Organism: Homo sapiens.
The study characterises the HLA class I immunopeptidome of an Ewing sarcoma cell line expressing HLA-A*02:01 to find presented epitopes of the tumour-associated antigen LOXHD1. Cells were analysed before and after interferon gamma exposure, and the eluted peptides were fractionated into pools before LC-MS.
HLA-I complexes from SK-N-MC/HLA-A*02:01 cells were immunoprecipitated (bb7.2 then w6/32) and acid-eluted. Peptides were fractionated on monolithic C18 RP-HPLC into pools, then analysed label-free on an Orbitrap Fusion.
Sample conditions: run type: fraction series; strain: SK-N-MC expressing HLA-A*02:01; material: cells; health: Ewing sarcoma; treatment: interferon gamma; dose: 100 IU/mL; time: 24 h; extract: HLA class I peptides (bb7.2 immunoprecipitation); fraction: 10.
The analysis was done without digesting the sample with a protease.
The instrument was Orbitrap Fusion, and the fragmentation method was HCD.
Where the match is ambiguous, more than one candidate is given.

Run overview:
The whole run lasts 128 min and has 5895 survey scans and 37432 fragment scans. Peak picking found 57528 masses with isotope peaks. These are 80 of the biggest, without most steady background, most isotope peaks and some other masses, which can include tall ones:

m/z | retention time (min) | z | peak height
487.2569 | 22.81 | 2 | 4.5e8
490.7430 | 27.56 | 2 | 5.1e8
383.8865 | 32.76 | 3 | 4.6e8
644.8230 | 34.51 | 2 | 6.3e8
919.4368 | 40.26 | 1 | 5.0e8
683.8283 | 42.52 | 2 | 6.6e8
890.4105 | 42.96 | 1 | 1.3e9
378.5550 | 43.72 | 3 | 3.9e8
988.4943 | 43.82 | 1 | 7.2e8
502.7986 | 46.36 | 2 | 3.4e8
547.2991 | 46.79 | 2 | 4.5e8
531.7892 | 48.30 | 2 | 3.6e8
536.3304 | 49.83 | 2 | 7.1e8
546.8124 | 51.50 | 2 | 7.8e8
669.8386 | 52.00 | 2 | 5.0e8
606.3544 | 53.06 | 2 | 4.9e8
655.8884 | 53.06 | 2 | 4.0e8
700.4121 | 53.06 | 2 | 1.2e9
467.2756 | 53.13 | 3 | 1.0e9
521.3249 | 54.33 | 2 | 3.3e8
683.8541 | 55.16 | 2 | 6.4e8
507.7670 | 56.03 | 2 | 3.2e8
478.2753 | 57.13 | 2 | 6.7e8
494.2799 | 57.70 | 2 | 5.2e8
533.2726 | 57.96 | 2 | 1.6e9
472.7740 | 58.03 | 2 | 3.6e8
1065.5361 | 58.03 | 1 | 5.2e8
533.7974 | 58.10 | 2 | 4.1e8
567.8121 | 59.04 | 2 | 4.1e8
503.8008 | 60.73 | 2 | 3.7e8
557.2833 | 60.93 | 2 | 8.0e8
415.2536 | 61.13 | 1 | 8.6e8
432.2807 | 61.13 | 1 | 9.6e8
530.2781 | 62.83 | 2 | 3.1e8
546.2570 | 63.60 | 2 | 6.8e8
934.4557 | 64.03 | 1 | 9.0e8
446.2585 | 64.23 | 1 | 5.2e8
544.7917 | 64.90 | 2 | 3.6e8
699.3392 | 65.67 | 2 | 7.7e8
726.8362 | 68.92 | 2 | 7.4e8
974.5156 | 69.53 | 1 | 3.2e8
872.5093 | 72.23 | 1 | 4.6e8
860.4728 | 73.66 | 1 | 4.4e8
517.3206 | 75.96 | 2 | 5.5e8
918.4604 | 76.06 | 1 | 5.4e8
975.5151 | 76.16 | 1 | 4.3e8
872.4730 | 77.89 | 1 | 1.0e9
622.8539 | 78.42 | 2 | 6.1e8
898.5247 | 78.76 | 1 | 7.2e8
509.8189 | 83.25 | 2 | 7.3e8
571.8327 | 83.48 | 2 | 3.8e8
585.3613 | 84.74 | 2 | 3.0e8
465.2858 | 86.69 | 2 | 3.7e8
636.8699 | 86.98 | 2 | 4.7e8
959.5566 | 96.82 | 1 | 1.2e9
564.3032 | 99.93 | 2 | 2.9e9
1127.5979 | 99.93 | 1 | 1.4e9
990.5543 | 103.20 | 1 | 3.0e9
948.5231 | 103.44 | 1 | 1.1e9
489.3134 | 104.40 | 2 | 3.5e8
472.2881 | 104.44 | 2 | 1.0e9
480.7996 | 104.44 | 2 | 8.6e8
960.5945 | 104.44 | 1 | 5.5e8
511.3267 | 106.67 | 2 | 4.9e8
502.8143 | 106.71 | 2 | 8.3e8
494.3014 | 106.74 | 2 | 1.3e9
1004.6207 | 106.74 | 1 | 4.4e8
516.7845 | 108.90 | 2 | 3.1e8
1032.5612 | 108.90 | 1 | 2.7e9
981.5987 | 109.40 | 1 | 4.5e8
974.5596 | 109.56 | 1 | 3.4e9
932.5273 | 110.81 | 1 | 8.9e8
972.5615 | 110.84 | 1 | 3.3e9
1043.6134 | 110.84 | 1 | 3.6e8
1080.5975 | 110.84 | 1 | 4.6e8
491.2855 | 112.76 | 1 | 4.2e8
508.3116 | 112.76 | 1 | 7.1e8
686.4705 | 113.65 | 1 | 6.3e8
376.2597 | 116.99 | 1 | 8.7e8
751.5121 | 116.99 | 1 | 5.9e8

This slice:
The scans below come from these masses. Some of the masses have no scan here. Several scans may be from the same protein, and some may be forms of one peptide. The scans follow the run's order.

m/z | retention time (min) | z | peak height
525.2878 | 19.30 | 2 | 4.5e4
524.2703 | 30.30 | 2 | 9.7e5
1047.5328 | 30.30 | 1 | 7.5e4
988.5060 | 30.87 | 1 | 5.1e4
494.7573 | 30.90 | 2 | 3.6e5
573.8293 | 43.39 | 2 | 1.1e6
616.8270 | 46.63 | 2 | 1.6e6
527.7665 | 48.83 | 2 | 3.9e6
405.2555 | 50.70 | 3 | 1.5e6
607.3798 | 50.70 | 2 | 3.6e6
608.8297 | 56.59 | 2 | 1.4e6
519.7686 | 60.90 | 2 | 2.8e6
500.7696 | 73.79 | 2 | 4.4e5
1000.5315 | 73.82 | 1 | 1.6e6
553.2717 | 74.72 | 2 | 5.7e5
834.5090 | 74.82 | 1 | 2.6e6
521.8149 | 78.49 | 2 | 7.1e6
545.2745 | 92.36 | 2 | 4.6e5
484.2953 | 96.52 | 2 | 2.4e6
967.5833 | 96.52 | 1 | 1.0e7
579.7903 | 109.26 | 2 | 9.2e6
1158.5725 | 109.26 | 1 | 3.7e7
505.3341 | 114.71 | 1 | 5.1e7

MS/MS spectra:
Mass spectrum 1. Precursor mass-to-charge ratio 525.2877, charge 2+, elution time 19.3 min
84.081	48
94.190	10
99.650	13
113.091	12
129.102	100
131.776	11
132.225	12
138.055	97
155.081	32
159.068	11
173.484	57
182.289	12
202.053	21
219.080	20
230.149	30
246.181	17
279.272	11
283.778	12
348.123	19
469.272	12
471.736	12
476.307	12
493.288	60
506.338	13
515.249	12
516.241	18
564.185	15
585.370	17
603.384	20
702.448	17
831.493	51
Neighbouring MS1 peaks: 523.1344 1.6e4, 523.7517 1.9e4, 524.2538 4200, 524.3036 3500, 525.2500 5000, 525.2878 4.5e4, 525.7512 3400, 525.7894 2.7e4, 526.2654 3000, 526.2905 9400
Ions assigned:
- 246.181: y2
- 603.384: y5
- 702.448: y6
- 831.493: y7
- 219.080: b2
- 348.123: b3
- 585.370: y5-H2O
- 155.081: b2-CH4SO
- 493.288: precursor-CH4SO++
- 84.081: imm. K-NH3
Peptide matches:
#1 AM(ox)EVQTKKV (confidence 99%)
Protein: Transcription factor 4 (TCF4, P15884)

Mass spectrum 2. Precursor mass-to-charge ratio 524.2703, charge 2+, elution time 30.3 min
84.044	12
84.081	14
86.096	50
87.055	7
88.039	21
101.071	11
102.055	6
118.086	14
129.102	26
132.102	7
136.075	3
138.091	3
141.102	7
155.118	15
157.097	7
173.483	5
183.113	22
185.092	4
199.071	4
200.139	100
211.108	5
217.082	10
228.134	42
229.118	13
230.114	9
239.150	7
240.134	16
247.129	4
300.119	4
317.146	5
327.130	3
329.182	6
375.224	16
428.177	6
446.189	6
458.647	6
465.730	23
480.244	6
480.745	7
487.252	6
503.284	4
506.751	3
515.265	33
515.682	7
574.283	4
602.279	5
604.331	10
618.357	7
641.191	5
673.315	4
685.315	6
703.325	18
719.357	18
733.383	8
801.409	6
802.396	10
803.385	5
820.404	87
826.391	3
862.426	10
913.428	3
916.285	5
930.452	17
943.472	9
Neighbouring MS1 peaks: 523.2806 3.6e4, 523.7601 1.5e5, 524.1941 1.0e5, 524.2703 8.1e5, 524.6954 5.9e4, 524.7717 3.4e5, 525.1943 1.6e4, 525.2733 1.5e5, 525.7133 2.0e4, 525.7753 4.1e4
Ions assigned:
- 118.086: y1
- 247.129: y2
- 375.224: y3
- 503.284: y4
- 604.331: y5
- 719.357: y6
- 820.404: y7
- 228.134: b2
- 329.182: b3
- 673.315: b6
- 801.409: b7
- 930.452: b8
- 465.730: b8++
- 229.118: y2-H2O
- 802.396: y7-H2O
- 803.385: y7-NH3
- 211.108: b2-NH3
- 913.428: b8-NH3
- 87.055: a1
- 200.139: a2
- 515.265: precursor-H2O++
- 199.071: int TD-H2O
- 217.082: int TD
- 230.114: int TQ
- 446.189: int TDTQ
- 487.252: int TQKE
- 84.044: imm. E-H2O
- 84.081: imm. K-NH3
- 86.096: imm. L/I
- 88.039: imm. D
- 101.071: imm. Q
- 102.055: imm. E
Peptide matches:
#1 NLTDTQKEV (confidence 99%)
Protein: Lysine-specific demethylase 3B (KDM3B, Q7LBC6)

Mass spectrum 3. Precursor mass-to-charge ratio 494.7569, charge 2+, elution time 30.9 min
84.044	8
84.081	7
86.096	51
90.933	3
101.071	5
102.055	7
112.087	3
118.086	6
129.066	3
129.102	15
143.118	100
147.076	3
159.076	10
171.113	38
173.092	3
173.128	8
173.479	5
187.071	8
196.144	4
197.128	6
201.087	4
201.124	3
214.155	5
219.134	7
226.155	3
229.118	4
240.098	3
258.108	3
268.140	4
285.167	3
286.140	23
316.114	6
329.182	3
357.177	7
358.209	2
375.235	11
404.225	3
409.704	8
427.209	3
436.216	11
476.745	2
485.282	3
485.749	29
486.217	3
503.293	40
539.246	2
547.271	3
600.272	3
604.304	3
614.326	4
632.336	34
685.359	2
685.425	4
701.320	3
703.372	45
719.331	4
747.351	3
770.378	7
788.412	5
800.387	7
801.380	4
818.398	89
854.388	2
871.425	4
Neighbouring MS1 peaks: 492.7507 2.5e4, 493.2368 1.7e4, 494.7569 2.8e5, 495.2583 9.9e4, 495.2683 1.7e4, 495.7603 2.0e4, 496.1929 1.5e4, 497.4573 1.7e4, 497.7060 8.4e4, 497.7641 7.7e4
Ions assigned:
- 118.086: y1
- 219.134: y2
- 375.235: y3
- 503.293: y4
- 632.336: y5
- 703.372: y6
- 818.398: y7
- 409.704: y7++
- 171.113: b2
- 286.140: b3
- 357.177: b4
- 486.217: b5
- 770.378: b7
- 871.425: b8
- 436.216: b8++
- 201.124: y2-H2O
- 358.209: y3-NH3
- 485.282: y4-H2O
- 614.326: y5-H2O
- 685.359: y6-H2O
- 800.387: y7-H2O
- 801.380: y7-NH3
- 427.209: b8-H2O++
- 143.118: a2
- 329.182: a4
- 485.749: precursor-H2O++
- 159.076: int DA-CO
- 173.092: int AE-CO
- 187.071: int DA
- 201.087: int AE
- 229.118: int LD
- 240.098: int EQ-H2O
- 258.108: int EQ
- 285.167: int QR
- 316.114: int DAE
- 84.044: imm. E-H2O
- 86.096: imm. L/I
- 101.071: imm. Q
- 102.055: imm. E
- 112.087: imm. R-NH3
Peptide matches:
#1 GLDAEQRTV (confidence 99%)
Protein: Cortexin-1 (CTXN1, P60606)

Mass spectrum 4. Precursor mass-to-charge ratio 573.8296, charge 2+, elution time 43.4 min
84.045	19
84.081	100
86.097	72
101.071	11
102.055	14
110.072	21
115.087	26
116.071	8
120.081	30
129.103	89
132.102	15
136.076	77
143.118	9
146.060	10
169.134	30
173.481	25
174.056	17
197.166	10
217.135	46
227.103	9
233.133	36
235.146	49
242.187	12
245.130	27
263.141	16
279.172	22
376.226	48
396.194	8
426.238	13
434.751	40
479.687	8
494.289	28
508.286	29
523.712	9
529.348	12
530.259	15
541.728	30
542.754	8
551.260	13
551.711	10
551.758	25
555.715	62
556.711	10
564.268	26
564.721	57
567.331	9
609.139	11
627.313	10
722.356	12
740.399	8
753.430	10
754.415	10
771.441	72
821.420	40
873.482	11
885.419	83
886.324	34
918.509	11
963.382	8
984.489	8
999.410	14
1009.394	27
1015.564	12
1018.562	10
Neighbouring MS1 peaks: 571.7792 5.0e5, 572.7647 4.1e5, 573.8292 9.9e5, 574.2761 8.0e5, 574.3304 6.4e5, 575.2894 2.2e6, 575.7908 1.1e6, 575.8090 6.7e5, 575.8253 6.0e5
Ions assigned:
- 132.102: y1
- 279.172: y2
- 376.226: y3
- 1018.562: y9
- 242.187: b2
- 771.441: b7
- 434.751: b8++
- 1015.564: b9
- 508.286: b9++
- 753.430: b7-H2O
- 754.415: b7-NH3
- 426.238: b8-NH3++
- 84.045: imm. E-H2O
- 84.081: imm. K-NH3
- 86.097: imm. L/I
- 101.071: imm. Q
- 102.055: imm. E
- 120.081: imm. F
Peptide matches:
#1 KLKQSGEPFL (confidence 99%)
Protein: Lysine-specific demethylase 3B (KDM3B, Q7LBC6)

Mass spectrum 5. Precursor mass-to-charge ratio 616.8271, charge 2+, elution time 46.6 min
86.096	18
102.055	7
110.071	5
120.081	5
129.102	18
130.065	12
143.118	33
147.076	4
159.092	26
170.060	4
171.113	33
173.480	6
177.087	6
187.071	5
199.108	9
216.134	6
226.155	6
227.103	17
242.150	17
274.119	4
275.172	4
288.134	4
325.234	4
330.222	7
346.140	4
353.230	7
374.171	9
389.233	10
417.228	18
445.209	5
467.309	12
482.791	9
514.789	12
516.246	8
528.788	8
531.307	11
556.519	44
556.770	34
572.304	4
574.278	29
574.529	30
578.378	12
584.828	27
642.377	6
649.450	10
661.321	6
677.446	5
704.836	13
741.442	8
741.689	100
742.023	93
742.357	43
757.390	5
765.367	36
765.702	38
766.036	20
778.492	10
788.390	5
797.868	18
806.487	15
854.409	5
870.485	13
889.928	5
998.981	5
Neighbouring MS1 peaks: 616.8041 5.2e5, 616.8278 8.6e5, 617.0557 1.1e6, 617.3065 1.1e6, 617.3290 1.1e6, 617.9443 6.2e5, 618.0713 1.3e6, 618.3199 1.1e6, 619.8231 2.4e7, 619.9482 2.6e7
Ions assigned:
- 177.087: y2
- 417.228: b3
- 642.377: b5
- 741.442: b6
- 870.485: b7
- 528.788: b8++
- 572.304: b9++
- 353.230: b3-CH4SO
- 578.378: b5-CH4SO
- 677.446: b6-CH4SO
- 806.487: b7-CH4SO
- 389.233: a3
- 584.828: precursor-CH4SO++
- 86.096: imm. L/I
- 102.055: imm. E
- 159.092: imm. W
Peptide matches:
#1 RM(ox)IPKVEWSA (confidence 90%)
Protein: Multifunctional methyltransferase subunit TRM112-like protein (TRMT112, Q9UI30)

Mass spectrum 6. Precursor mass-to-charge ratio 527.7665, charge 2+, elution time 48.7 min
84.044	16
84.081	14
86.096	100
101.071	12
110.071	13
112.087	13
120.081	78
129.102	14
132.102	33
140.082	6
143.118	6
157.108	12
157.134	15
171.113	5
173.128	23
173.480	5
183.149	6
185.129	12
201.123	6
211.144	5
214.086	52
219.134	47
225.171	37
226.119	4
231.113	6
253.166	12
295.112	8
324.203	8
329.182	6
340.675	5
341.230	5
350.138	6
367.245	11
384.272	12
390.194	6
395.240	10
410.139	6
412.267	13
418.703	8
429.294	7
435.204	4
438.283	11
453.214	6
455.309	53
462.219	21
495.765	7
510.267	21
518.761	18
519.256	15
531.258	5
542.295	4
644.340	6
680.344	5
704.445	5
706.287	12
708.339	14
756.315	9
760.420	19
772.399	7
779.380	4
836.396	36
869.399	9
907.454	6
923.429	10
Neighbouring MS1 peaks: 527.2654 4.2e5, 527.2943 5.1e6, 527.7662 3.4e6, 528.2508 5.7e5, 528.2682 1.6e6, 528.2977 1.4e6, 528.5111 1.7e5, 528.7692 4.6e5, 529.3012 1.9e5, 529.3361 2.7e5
Ions assigned:
- 132.102: y1
- 219.134: y2
- 760.420: y7
- 907.454: y8
- 295.112: b2
- 410.139: b3
- 708.339: b6
- 836.396: b7
- 418.703: b7++
- 923.429: b8
- 462.219: b8++
- 201.123: y2-H2O
- 329.182: y3-H2O
- 231.113: b2-CH4SO
- 531.258: b5-CH4SO
- 644.340: b6-CH4SO
- 772.399: b7-CH4SO
- 453.214: b8-H2O++
- 680.344: a6
- 495.765: precursor-CH4SO++
- 518.761: precursor-H2O++
- 519.256: precursor-NH3++
- 143.118: int GL-CO
- 171.113: int GL
- 84.044: imm. Q-NH3
- 84.081: imm. K-NH3
- 86.096: imm. L/I
- 101.071: imm. Q
- 120.081: imm. F
Peptide matches:
#1 FM(ox)DKGLQSI (confidence 99%)
Protein: Leucine-rich repeat and coiled-coil domain-containing protein 1 (LRRCC1, Q9C099)

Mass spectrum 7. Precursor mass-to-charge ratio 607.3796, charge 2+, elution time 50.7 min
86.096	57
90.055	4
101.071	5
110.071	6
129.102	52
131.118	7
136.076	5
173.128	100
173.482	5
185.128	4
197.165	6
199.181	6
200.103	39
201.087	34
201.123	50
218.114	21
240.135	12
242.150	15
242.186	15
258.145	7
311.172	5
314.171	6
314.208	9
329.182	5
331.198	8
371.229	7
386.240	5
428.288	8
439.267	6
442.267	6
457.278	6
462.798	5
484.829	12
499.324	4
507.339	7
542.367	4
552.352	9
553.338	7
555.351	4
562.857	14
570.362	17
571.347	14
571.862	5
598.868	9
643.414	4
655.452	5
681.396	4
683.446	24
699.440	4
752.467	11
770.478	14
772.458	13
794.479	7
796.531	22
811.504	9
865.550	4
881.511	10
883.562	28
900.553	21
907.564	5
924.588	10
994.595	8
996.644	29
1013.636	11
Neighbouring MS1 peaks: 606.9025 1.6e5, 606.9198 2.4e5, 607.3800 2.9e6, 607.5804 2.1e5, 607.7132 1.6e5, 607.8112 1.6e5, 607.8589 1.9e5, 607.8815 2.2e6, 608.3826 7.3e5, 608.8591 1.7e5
Ions assigned:
- 90.055: y1
- 218.114: y2
- 331.198: y3
- 643.414: y6
- 772.458: y7
- 900.553: y8
- 1013.636: y9
- 201.123: b2
- 314.208: b3
- 571.347: b5
- 699.440: b6
- 770.478: b7
- 883.562: b8
- 996.644: b9
- 562.857: b10++
- 200.103: y2-H2O
- 201.087: y2-NH3
- 314.171: y3-NH3
- 442.267: y8-NH3++
- 555.351: y10-NH3++
- 553.338: b5-H2O
- 752.467: b7-H2O
- 865.550: b8-H2O
- 173.128: a2
- 598.868: precursor-NH3++
- 185.128: int AI
- 240.135: int KE-H2O
- 242.150: int LQ
- 242.186: int LK
- 258.145: int KE
- 311.172: int EKA-H2O
- 329.182: int EKA
- 371.229: int LKE
- 386.240: int KEK
- 457.278: int KEKA
- 499.324: int LKEK
- 86.096: imm. L/I
- 101.071: imm. Q
Peptide matches:
#1 SLLKEKAILQA (confidence 99%)
Protein: Aminoacyl tRNA synthase complex-interacting multifunctional protein 1 (AIMP1, Q12904)

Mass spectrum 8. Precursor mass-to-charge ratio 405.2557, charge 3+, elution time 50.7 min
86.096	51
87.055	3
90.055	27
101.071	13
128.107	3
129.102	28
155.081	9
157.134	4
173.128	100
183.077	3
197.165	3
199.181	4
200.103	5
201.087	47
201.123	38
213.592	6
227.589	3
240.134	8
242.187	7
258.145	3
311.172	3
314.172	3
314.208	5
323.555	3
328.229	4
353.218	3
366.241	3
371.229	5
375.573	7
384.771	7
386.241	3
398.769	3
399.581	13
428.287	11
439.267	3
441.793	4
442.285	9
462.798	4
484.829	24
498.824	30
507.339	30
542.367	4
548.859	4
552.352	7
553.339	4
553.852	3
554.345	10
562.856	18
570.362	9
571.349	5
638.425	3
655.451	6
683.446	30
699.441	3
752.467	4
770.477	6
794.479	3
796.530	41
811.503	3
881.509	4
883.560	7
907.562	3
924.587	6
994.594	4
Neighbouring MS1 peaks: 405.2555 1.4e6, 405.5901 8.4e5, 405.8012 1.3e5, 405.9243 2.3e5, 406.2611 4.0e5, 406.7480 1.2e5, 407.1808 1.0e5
The same neutral mass as scan 7, at another charge and at about the same time. Shared peaks include scan 7's b2, b3, b5, b6, b7, b8, b10++ and y1.
Ions assigned:
- 90.055: y1
- 201.123: b2
- 314.208: b3
- 571.349: b5
- 699.441: b6
- 770.477: b7
- 883.560: b8
- 442.285: b8++
- 498.824: b9++
- 562.856: b10++
- 200.103: y2-H2O
- 201.087: y2-NH3
- 314.172: y3-NH3
- 553.339: b5-H2O
- 752.467: b7-H2O
- 553.852: b10-H2O++
- 554.345: b10-NH3++
- 173.128: a2
- 399.581: precursor-NH3+++
- 240.134: int KE-H2O
- 242.187: int LK
- 258.145: int KE
- 353.218: int LKE-H2O
- 371.229: int LKE
- 386.241: int KEK
- 86.096: imm. L/I
- 101.071: imm. Q
Peptide matches:
#1 SLLKEKAILQA (confidence 99%)
Protein: Aminoacyl tRNA synthase complex-interacting multifunctional protein 1 (AIMP1, Q12904)

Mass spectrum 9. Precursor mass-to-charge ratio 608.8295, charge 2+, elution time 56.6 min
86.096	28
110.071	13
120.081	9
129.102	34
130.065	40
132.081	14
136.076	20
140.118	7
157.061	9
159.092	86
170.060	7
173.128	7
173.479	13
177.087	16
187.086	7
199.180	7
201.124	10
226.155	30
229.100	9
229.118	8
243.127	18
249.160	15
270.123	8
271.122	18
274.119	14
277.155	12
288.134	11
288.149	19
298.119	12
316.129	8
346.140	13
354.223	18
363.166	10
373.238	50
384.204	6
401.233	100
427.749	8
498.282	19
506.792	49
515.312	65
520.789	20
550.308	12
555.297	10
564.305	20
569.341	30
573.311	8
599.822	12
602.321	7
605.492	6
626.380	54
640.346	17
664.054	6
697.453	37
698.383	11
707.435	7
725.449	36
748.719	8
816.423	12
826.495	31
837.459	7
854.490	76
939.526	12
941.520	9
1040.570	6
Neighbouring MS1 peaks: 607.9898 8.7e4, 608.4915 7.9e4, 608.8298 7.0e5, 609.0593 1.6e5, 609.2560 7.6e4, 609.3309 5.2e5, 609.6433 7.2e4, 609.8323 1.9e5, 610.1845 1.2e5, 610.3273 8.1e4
Compared with scan 5, the neutral mass is about 16.00 Da lighter. Shared peaks include that scan's y2. Shifted by that mass, divided by the ion's charge: scan 5's b3 to 401.233, b5 to 626.380, b6 to 725.449, b7 to 854.490, b8++ to 520.789.
Ions assigned:
- 177.087: y2
- 363.166: y3
- 816.423: y7
- 288.149: b2
- 401.233: b3
- 498.282: b4
- 626.380: b5
- 725.449: b6
- 854.490: b7
- 427.749: b7++
- 1040.570: b8
- 520.789: b8++
- 564.305: b9++
- 271.122: b2-NH3
- 384.204: b3-NH3
- 707.435: b6-H2O
- 354.223: b6-H2O++
- 837.459: b7-NH3
- 555.297: b9-H2O++
- 373.238: a3
- 697.453: a6
- 826.495: a7
- 599.822: precursor-H2O++
- 201.124: int VE-CO
- 226.155: int PK
- 229.118: int VE
- 274.119: int WS
- 288.134: int EW-CO
- 298.119: int EW-H2O
- 316.129: int EW
- 640.346: int PKVEW
- 86.096: imm. L/I
- 159.092: imm. W
Peptide matches:
#1 RMIPKVEWSA (confidence 99%)
Protein: Multifunctional methyltransferase subunit TRM112-like protein (TRMT112, Q9UI30)

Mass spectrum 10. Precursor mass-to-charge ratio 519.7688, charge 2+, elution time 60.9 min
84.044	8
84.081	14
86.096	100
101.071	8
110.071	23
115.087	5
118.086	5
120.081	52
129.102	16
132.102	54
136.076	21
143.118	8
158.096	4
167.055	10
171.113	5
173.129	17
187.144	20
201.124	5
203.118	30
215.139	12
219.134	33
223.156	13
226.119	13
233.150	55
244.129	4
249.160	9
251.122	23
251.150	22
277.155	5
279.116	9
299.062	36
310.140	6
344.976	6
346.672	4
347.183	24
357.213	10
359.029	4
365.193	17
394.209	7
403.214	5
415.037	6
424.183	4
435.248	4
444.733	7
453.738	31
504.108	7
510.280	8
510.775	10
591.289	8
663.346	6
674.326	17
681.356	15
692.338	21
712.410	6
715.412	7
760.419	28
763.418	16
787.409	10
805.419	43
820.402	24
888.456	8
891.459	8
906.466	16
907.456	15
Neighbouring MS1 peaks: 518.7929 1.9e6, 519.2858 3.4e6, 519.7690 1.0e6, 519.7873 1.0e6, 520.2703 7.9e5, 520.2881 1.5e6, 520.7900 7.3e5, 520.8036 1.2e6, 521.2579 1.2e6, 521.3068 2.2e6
Relative to scan 6, this peptide measures about 16.00 Da lighter. The peaks in common include scan 6's y1, y2 and y7. Moved by the same mass: scan 6's b2 to 279.116, b6 to 692.338, b7 to 820.402, y8 to 891.459.
Ions assigned:
- 132.102: y1
- 219.134: y2
- 760.419: y7
- 891.459: y8
- 279.116: b2
- 692.338: b6
- 346.672: b6++
- 820.402: b7
- 201.124: y2-H2O
- 251.122: a2
- 84.044: imm. Q-NH3
- 84.081: imm. K-NH3
- 86.096: imm. L/I
- 101.071: imm. Q
- 120.081: imm. F
Peptide matches:
#1 FMDKGLQSI (confidence 99%)
Protein: Leucine-rich repeat and coiled-coil domain-containing protein 1 (LRRCC1, Q9C099)
Looks chimeric with: HLNPETITI, 2+, precursor 519.29. Ions: y2 233.150, b2 251.150, b3 365.193, b5 591.289, b7 805.419, b8 906.466

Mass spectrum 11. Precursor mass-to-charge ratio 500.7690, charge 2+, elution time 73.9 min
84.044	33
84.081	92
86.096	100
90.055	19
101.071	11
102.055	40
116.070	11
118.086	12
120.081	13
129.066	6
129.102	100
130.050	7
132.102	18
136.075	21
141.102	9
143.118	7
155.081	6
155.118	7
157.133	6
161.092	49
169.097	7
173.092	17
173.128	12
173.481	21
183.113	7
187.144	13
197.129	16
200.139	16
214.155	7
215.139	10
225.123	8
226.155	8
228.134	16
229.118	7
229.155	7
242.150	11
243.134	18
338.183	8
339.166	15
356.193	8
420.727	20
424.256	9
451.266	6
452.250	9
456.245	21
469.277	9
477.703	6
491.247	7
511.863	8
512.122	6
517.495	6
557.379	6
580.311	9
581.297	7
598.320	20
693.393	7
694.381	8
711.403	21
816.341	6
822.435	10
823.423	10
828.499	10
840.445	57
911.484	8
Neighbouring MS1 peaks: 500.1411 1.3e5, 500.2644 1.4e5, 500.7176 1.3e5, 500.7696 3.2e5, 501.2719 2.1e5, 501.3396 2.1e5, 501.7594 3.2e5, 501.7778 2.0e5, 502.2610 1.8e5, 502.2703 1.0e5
Ions assigned:
- 90.055: y1
- 161.092: y2
- 242.150: b2
- 356.193: b3
- 469.277: b4
- 598.320: b5
- 711.403: b6
- 840.445: b7
- 911.484: b8
- 225.123: b2-NH3
- 338.183: b3-H2O
- 339.166: b3-NH3
- 451.266: b4-H2O
- 452.250: b4-NH3
- 580.311: b5-H2O
- 581.297: b5-NH3
- 693.393: b6-H2O
- 694.381: b6-NH3
- 822.435: b7-H2O
- 823.423: b7-NH3
- 101.071: a1
- 214.155: a2
- 84.044: imm. E-H2O
- 86.096: imm. L/I
- 102.055: imm. E
Peptide matches:
#1 QLNIELEAA (confidence 99%)
Protein: Nicotinamide phosphoribosyltransferase (NAMPT, P43490)

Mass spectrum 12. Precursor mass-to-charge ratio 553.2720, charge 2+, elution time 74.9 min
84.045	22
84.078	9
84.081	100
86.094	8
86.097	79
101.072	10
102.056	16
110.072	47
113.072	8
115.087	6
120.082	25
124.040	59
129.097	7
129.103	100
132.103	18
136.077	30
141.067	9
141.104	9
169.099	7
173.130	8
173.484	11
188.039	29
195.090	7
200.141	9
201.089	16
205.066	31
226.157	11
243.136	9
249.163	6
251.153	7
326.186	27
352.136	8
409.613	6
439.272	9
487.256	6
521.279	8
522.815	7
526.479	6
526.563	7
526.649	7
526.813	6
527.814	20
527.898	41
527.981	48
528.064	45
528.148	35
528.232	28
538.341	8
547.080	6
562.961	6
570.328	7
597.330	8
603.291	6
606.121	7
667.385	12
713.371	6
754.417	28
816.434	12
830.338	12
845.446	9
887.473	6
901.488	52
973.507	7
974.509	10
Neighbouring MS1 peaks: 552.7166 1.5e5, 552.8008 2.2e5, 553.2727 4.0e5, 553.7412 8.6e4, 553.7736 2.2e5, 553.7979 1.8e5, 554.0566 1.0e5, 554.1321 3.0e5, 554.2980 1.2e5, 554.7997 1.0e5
Ions assigned:
- 132.103: y1
- 326.186: y3
- 439.272: y4
- 538.341: y5
- 667.385: y6
- 754.417: y7
- 901.488: y8
- 205.066: b2
- 352.136: b3
- 141.067: b2-CH4SO
- 521.279: precursor-CH4SO++
- 84.045: imm. E-H2O
- 86.097: imm. L/I
- 102.056: imm. E
- 110.072: imm. H
- 120.082: imm. F
Peptide matches:
#1 GM(ox)FSEVLHGL (confidence 99%)
Protein: Ceramide kinase (CERK, Q8TCT0)

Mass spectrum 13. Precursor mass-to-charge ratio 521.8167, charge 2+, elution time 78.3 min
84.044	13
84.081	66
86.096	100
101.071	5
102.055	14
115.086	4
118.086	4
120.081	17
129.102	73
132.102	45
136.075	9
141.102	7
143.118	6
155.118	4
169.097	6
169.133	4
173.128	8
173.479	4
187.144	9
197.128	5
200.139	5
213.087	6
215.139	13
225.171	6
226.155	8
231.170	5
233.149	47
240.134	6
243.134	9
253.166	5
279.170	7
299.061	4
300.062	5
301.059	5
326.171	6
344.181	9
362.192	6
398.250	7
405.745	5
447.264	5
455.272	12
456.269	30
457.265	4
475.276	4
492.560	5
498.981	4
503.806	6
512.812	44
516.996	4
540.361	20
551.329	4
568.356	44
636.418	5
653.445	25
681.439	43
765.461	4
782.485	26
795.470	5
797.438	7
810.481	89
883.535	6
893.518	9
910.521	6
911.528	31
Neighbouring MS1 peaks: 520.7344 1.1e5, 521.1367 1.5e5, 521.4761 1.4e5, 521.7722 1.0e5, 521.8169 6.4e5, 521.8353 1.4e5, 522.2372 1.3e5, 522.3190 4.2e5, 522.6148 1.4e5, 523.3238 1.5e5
Ions assigned:
- 132.102: y1
- 233.149: y2
- 362.192: y3
- 475.276: y4
- 398.250: b3
- 455.272: b4
- 568.356: b5
- 681.439: b6
- 810.481: b7
- 405.745: b7++
- 911.528: b8
- 456.269: b8++
- 215.139: y2-H2O
- 344.181: y3-H2O
- 457.265: y4-H2O
- 253.166: b2-NH3
- 551.329: b5-NH3
- 893.518: b8-H2O
- 447.264: b8-H2O++
- 540.361: a5
- 653.445: a6
- 782.485: a7
- 883.535: a8
- 512.812: precursor-H2O++
- 243.134: int LE
- 84.044: imm. E-H2O
- 86.096: imm. L/I
- 101.071: imm. Q
- 102.055: imm. E
Peptide matches:
#1 RLQGLLETL (confidence 99%)
Protein: Protein tweety homolog 3 (TTYH3, Q9C0H2)

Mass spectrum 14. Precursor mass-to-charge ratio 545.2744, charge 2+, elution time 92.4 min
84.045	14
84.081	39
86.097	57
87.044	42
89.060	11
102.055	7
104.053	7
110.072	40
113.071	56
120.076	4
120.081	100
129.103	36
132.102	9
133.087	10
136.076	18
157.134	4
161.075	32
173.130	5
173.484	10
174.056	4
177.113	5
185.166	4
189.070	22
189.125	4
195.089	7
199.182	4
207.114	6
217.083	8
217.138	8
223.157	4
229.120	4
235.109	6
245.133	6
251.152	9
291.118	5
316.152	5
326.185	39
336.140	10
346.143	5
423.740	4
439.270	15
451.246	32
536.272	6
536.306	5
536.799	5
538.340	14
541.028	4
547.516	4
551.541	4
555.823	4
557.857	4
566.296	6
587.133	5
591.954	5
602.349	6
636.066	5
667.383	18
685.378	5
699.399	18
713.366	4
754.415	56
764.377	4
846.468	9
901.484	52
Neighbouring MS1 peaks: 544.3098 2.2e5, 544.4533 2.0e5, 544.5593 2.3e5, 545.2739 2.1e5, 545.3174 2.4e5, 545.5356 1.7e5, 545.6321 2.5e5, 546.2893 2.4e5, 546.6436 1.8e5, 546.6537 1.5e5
Compared with scan 12, this peptide measures about 16.00 Da lighter. The peaks in common include that scan's y1, y3, y4, y5, y6, y7 and y8. Shifted by that mass: scan 12's b2 to 189.070, b3 to 336.140.
Ions assigned:
- 132.102: y1
- 189.125: y2
- 326.185: y3
- 439.270: y4
- 538.340: y5
- 667.383: y6
- 754.415: y7
- 901.484: y8
- 451.246: y8++
- 189.070: b2
- 336.140: b3
- 764.377: b7
- 161.075: a2
- 536.272: precursor-H2O++
- 195.089: int HG
- 207.114: int FS-CO
- 217.083: int SE
- 223.157: int LH-CO
- 229.120: int EV
- 235.109: int FS
- 251.152: int LH
- 316.152: int SEV
- 84.045: imm. E-H2O
- 86.097: imm. L/I
- 102.055: imm. E
- 104.053: imm. M
- 110.072: imm. H
- 120.081: imm. F
Peptide matches:
#1 GMFSEVLHGL (confidence 99%)
Protein: Ceramide kinase (CERK, Q8TCT0)

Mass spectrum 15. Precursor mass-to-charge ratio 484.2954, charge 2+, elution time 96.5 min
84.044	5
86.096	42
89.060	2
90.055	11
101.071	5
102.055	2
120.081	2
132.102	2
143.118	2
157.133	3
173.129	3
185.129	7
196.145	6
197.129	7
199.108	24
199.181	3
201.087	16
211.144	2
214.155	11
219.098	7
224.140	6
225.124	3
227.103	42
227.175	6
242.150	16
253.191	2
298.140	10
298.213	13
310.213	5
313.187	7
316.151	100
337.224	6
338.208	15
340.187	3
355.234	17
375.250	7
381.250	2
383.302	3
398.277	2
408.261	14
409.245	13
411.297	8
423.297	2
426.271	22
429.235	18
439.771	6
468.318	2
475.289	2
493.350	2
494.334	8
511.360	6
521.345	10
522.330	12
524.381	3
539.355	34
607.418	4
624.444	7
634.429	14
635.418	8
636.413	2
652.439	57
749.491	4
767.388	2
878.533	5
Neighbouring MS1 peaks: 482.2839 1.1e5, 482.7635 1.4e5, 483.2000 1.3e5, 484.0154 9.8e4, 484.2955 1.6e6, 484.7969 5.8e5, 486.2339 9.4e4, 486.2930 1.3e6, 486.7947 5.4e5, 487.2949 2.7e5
Ions assigned:
- 90.055: y1
- 219.098: y2
- 316.151: y3
- 429.235: y4
- 242.150: b2
- 355.234: b3
- 426.271: b4
- 539.355: b5
- 652.439: b6
- 749.491: b7
- 878.533: b8
- 201.087: y2-H2O
- 298.140: y3-H2O
- 224.140: b2-H2O
- 225.124: b2-NH3
- 337.224: b3-H2O
- 338.208: b3-NH3
- 408.261: b4-H2O
- 409.245: b4-NH3
- 521.345: b5-H2O
- 522.330: b5-NH3
- 634.429: b6-H2O
- 635.418: b6-NH3
- 101.071: a1
- 214.155: a2
- 398.277: a4
- 511.360: a5
- 624.444: a6
- 475.289: precursor-H2O++
- 157.133: int LA-CO
- 185.129: int LA
- 199.108: int PE-CO
- 199.181: int LL-CO
- 211.144: int LP
- 227.103: int PE
- 227.175: int LL
- 298.213: int LLA
- 340.187: int LPE
- 411.297: int LLAI
- 84.044: imm. E-H2O
- 86.096: imm. L/I
- 102.055: imm. E
Peptide matches:
#1 QLLAILPEA (confidence 99%)
Protein: SCAN domain-containing protein 1 (SCAND1, P57086)

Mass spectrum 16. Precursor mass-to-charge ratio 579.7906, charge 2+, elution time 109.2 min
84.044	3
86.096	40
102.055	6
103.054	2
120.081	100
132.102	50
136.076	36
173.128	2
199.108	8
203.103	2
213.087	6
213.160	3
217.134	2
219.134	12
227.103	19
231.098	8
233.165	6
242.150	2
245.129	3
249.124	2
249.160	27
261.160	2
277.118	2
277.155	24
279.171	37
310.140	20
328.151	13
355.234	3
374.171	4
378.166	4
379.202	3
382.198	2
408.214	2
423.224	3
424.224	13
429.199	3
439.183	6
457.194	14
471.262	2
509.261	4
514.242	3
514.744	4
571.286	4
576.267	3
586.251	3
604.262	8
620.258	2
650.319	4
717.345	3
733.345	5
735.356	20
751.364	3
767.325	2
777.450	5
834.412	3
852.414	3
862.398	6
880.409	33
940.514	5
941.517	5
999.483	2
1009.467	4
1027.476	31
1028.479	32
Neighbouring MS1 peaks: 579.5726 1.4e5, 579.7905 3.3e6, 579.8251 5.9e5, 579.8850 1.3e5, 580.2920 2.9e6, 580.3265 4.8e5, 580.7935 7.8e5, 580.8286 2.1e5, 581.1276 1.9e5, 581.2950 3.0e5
Ions assigned:
- 132.102: y1
- 279.171: y2
- 408.214: y3
- 509.261: y4
- 735.356: y6
- 277.155: b2
- 424.224: b3
- 650.319: b5
- 751.364: b6
- 880.409: b7
- 1027.476: b8
- 261.160: y2-H2O
- 717.345: y6-H2O
- 862.398: b7-H2O
- 1009.467: b8-H2O
- 249.160: a2
- 852.414: a7
- 999.483: a8
- 199.108: int PE-CO
- 203.103: int ET-CO
- 213.087: int ET-H2O
- 217.134: int FP-CO
- 227.103: int PE
- 231.098: int ET
- 245.129: int FP
- 249.124: int EF-CO
- 277.118: int EF
- 310.140: int PET-H2O
- 328.151: int PET
- 374.171: int FPE
- 378.166: int TEF
- 457.194: int PETE
- 604.262: int PETEF
- 84.044: imm. E-H2O
- 86.096: imm. L/I
- 102.055: imm. E
- 120.081: imm. F
- 136.076: imm. Y
- 1028.479: b8 M+1
Peptide matches:
#1 YLFPETEFI (confidence 99%)
Protein: T-box transcription factor TBX3 (TBX3, O15119)

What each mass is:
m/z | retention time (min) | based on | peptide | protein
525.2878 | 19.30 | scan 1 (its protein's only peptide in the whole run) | AM(ox)EVQTKKV | TCF4 (rests on one peptide)
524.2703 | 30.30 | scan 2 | NLTDTQKEV | KDM3B
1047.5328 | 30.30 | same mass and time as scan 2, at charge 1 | NLTDTQKEV | KDM3B
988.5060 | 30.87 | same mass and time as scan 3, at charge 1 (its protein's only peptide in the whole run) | GLDAEQRTV | CTXN1 (rests on one peptide)
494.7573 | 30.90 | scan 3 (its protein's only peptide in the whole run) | GLDAEQRTV | CTXN1 (rests on one peptide)
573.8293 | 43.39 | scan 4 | KLKQSGEPFL | KDM3B
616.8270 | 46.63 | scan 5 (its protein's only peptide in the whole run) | RM(ox)IPKVEWSA | TRMT112 (rests on one peptide)
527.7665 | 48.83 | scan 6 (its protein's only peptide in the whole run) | FM(ox)DKGLQSI | LRRCC1 (rests on one peptide)
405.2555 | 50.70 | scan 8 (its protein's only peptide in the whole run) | SLLKEKAILQA | AIMP1 (rests on one peptide)
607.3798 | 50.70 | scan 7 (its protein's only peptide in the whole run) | SLLKEKAILQA | AIMP1 (rests on one peptide)
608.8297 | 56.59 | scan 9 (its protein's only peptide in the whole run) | RMIPKVEWSA | TRMT112 (rests on one peptide)
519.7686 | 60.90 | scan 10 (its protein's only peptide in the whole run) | FMDKGLQSI | LRRCC1 (rests on one peptide)
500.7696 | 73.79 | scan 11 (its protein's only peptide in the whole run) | QLNIELEAA | NAMPT (rests on one peptide)
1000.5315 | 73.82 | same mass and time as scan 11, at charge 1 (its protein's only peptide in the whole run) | QLNIELEAA | NAMPT (rests on one peptide)
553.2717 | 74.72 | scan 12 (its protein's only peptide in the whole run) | GM(ox)FSEVLHGL | CERK (rests on one peptide)
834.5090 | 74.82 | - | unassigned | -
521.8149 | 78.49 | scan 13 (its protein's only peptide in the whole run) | RLQGLLETL | TTYH3 (rests on one peptide)
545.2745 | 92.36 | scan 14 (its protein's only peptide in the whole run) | GMFSEVLHGL | CERK (rests on one peptide)
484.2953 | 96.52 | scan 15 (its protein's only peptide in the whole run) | QLLAILPEA | SCAND1 (rests on one peptide)
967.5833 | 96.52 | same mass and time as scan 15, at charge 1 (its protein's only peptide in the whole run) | QLLAILPEA | SCAND1 (rests on one peptide)
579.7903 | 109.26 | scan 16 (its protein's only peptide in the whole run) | YLFPETEFI | TBX3 (rests on one peptide)
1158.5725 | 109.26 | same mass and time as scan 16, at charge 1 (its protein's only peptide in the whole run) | YLFPETEFI | TBX3 (rests on one peptide)
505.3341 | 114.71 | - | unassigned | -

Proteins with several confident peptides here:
- Scans 2 and 4: 2 peptides of Lysine-specific demethylase 3B (KDM3B, Q7LBC6). These scans cover residues 890-899 and 1358-1366 of its 1761 residues.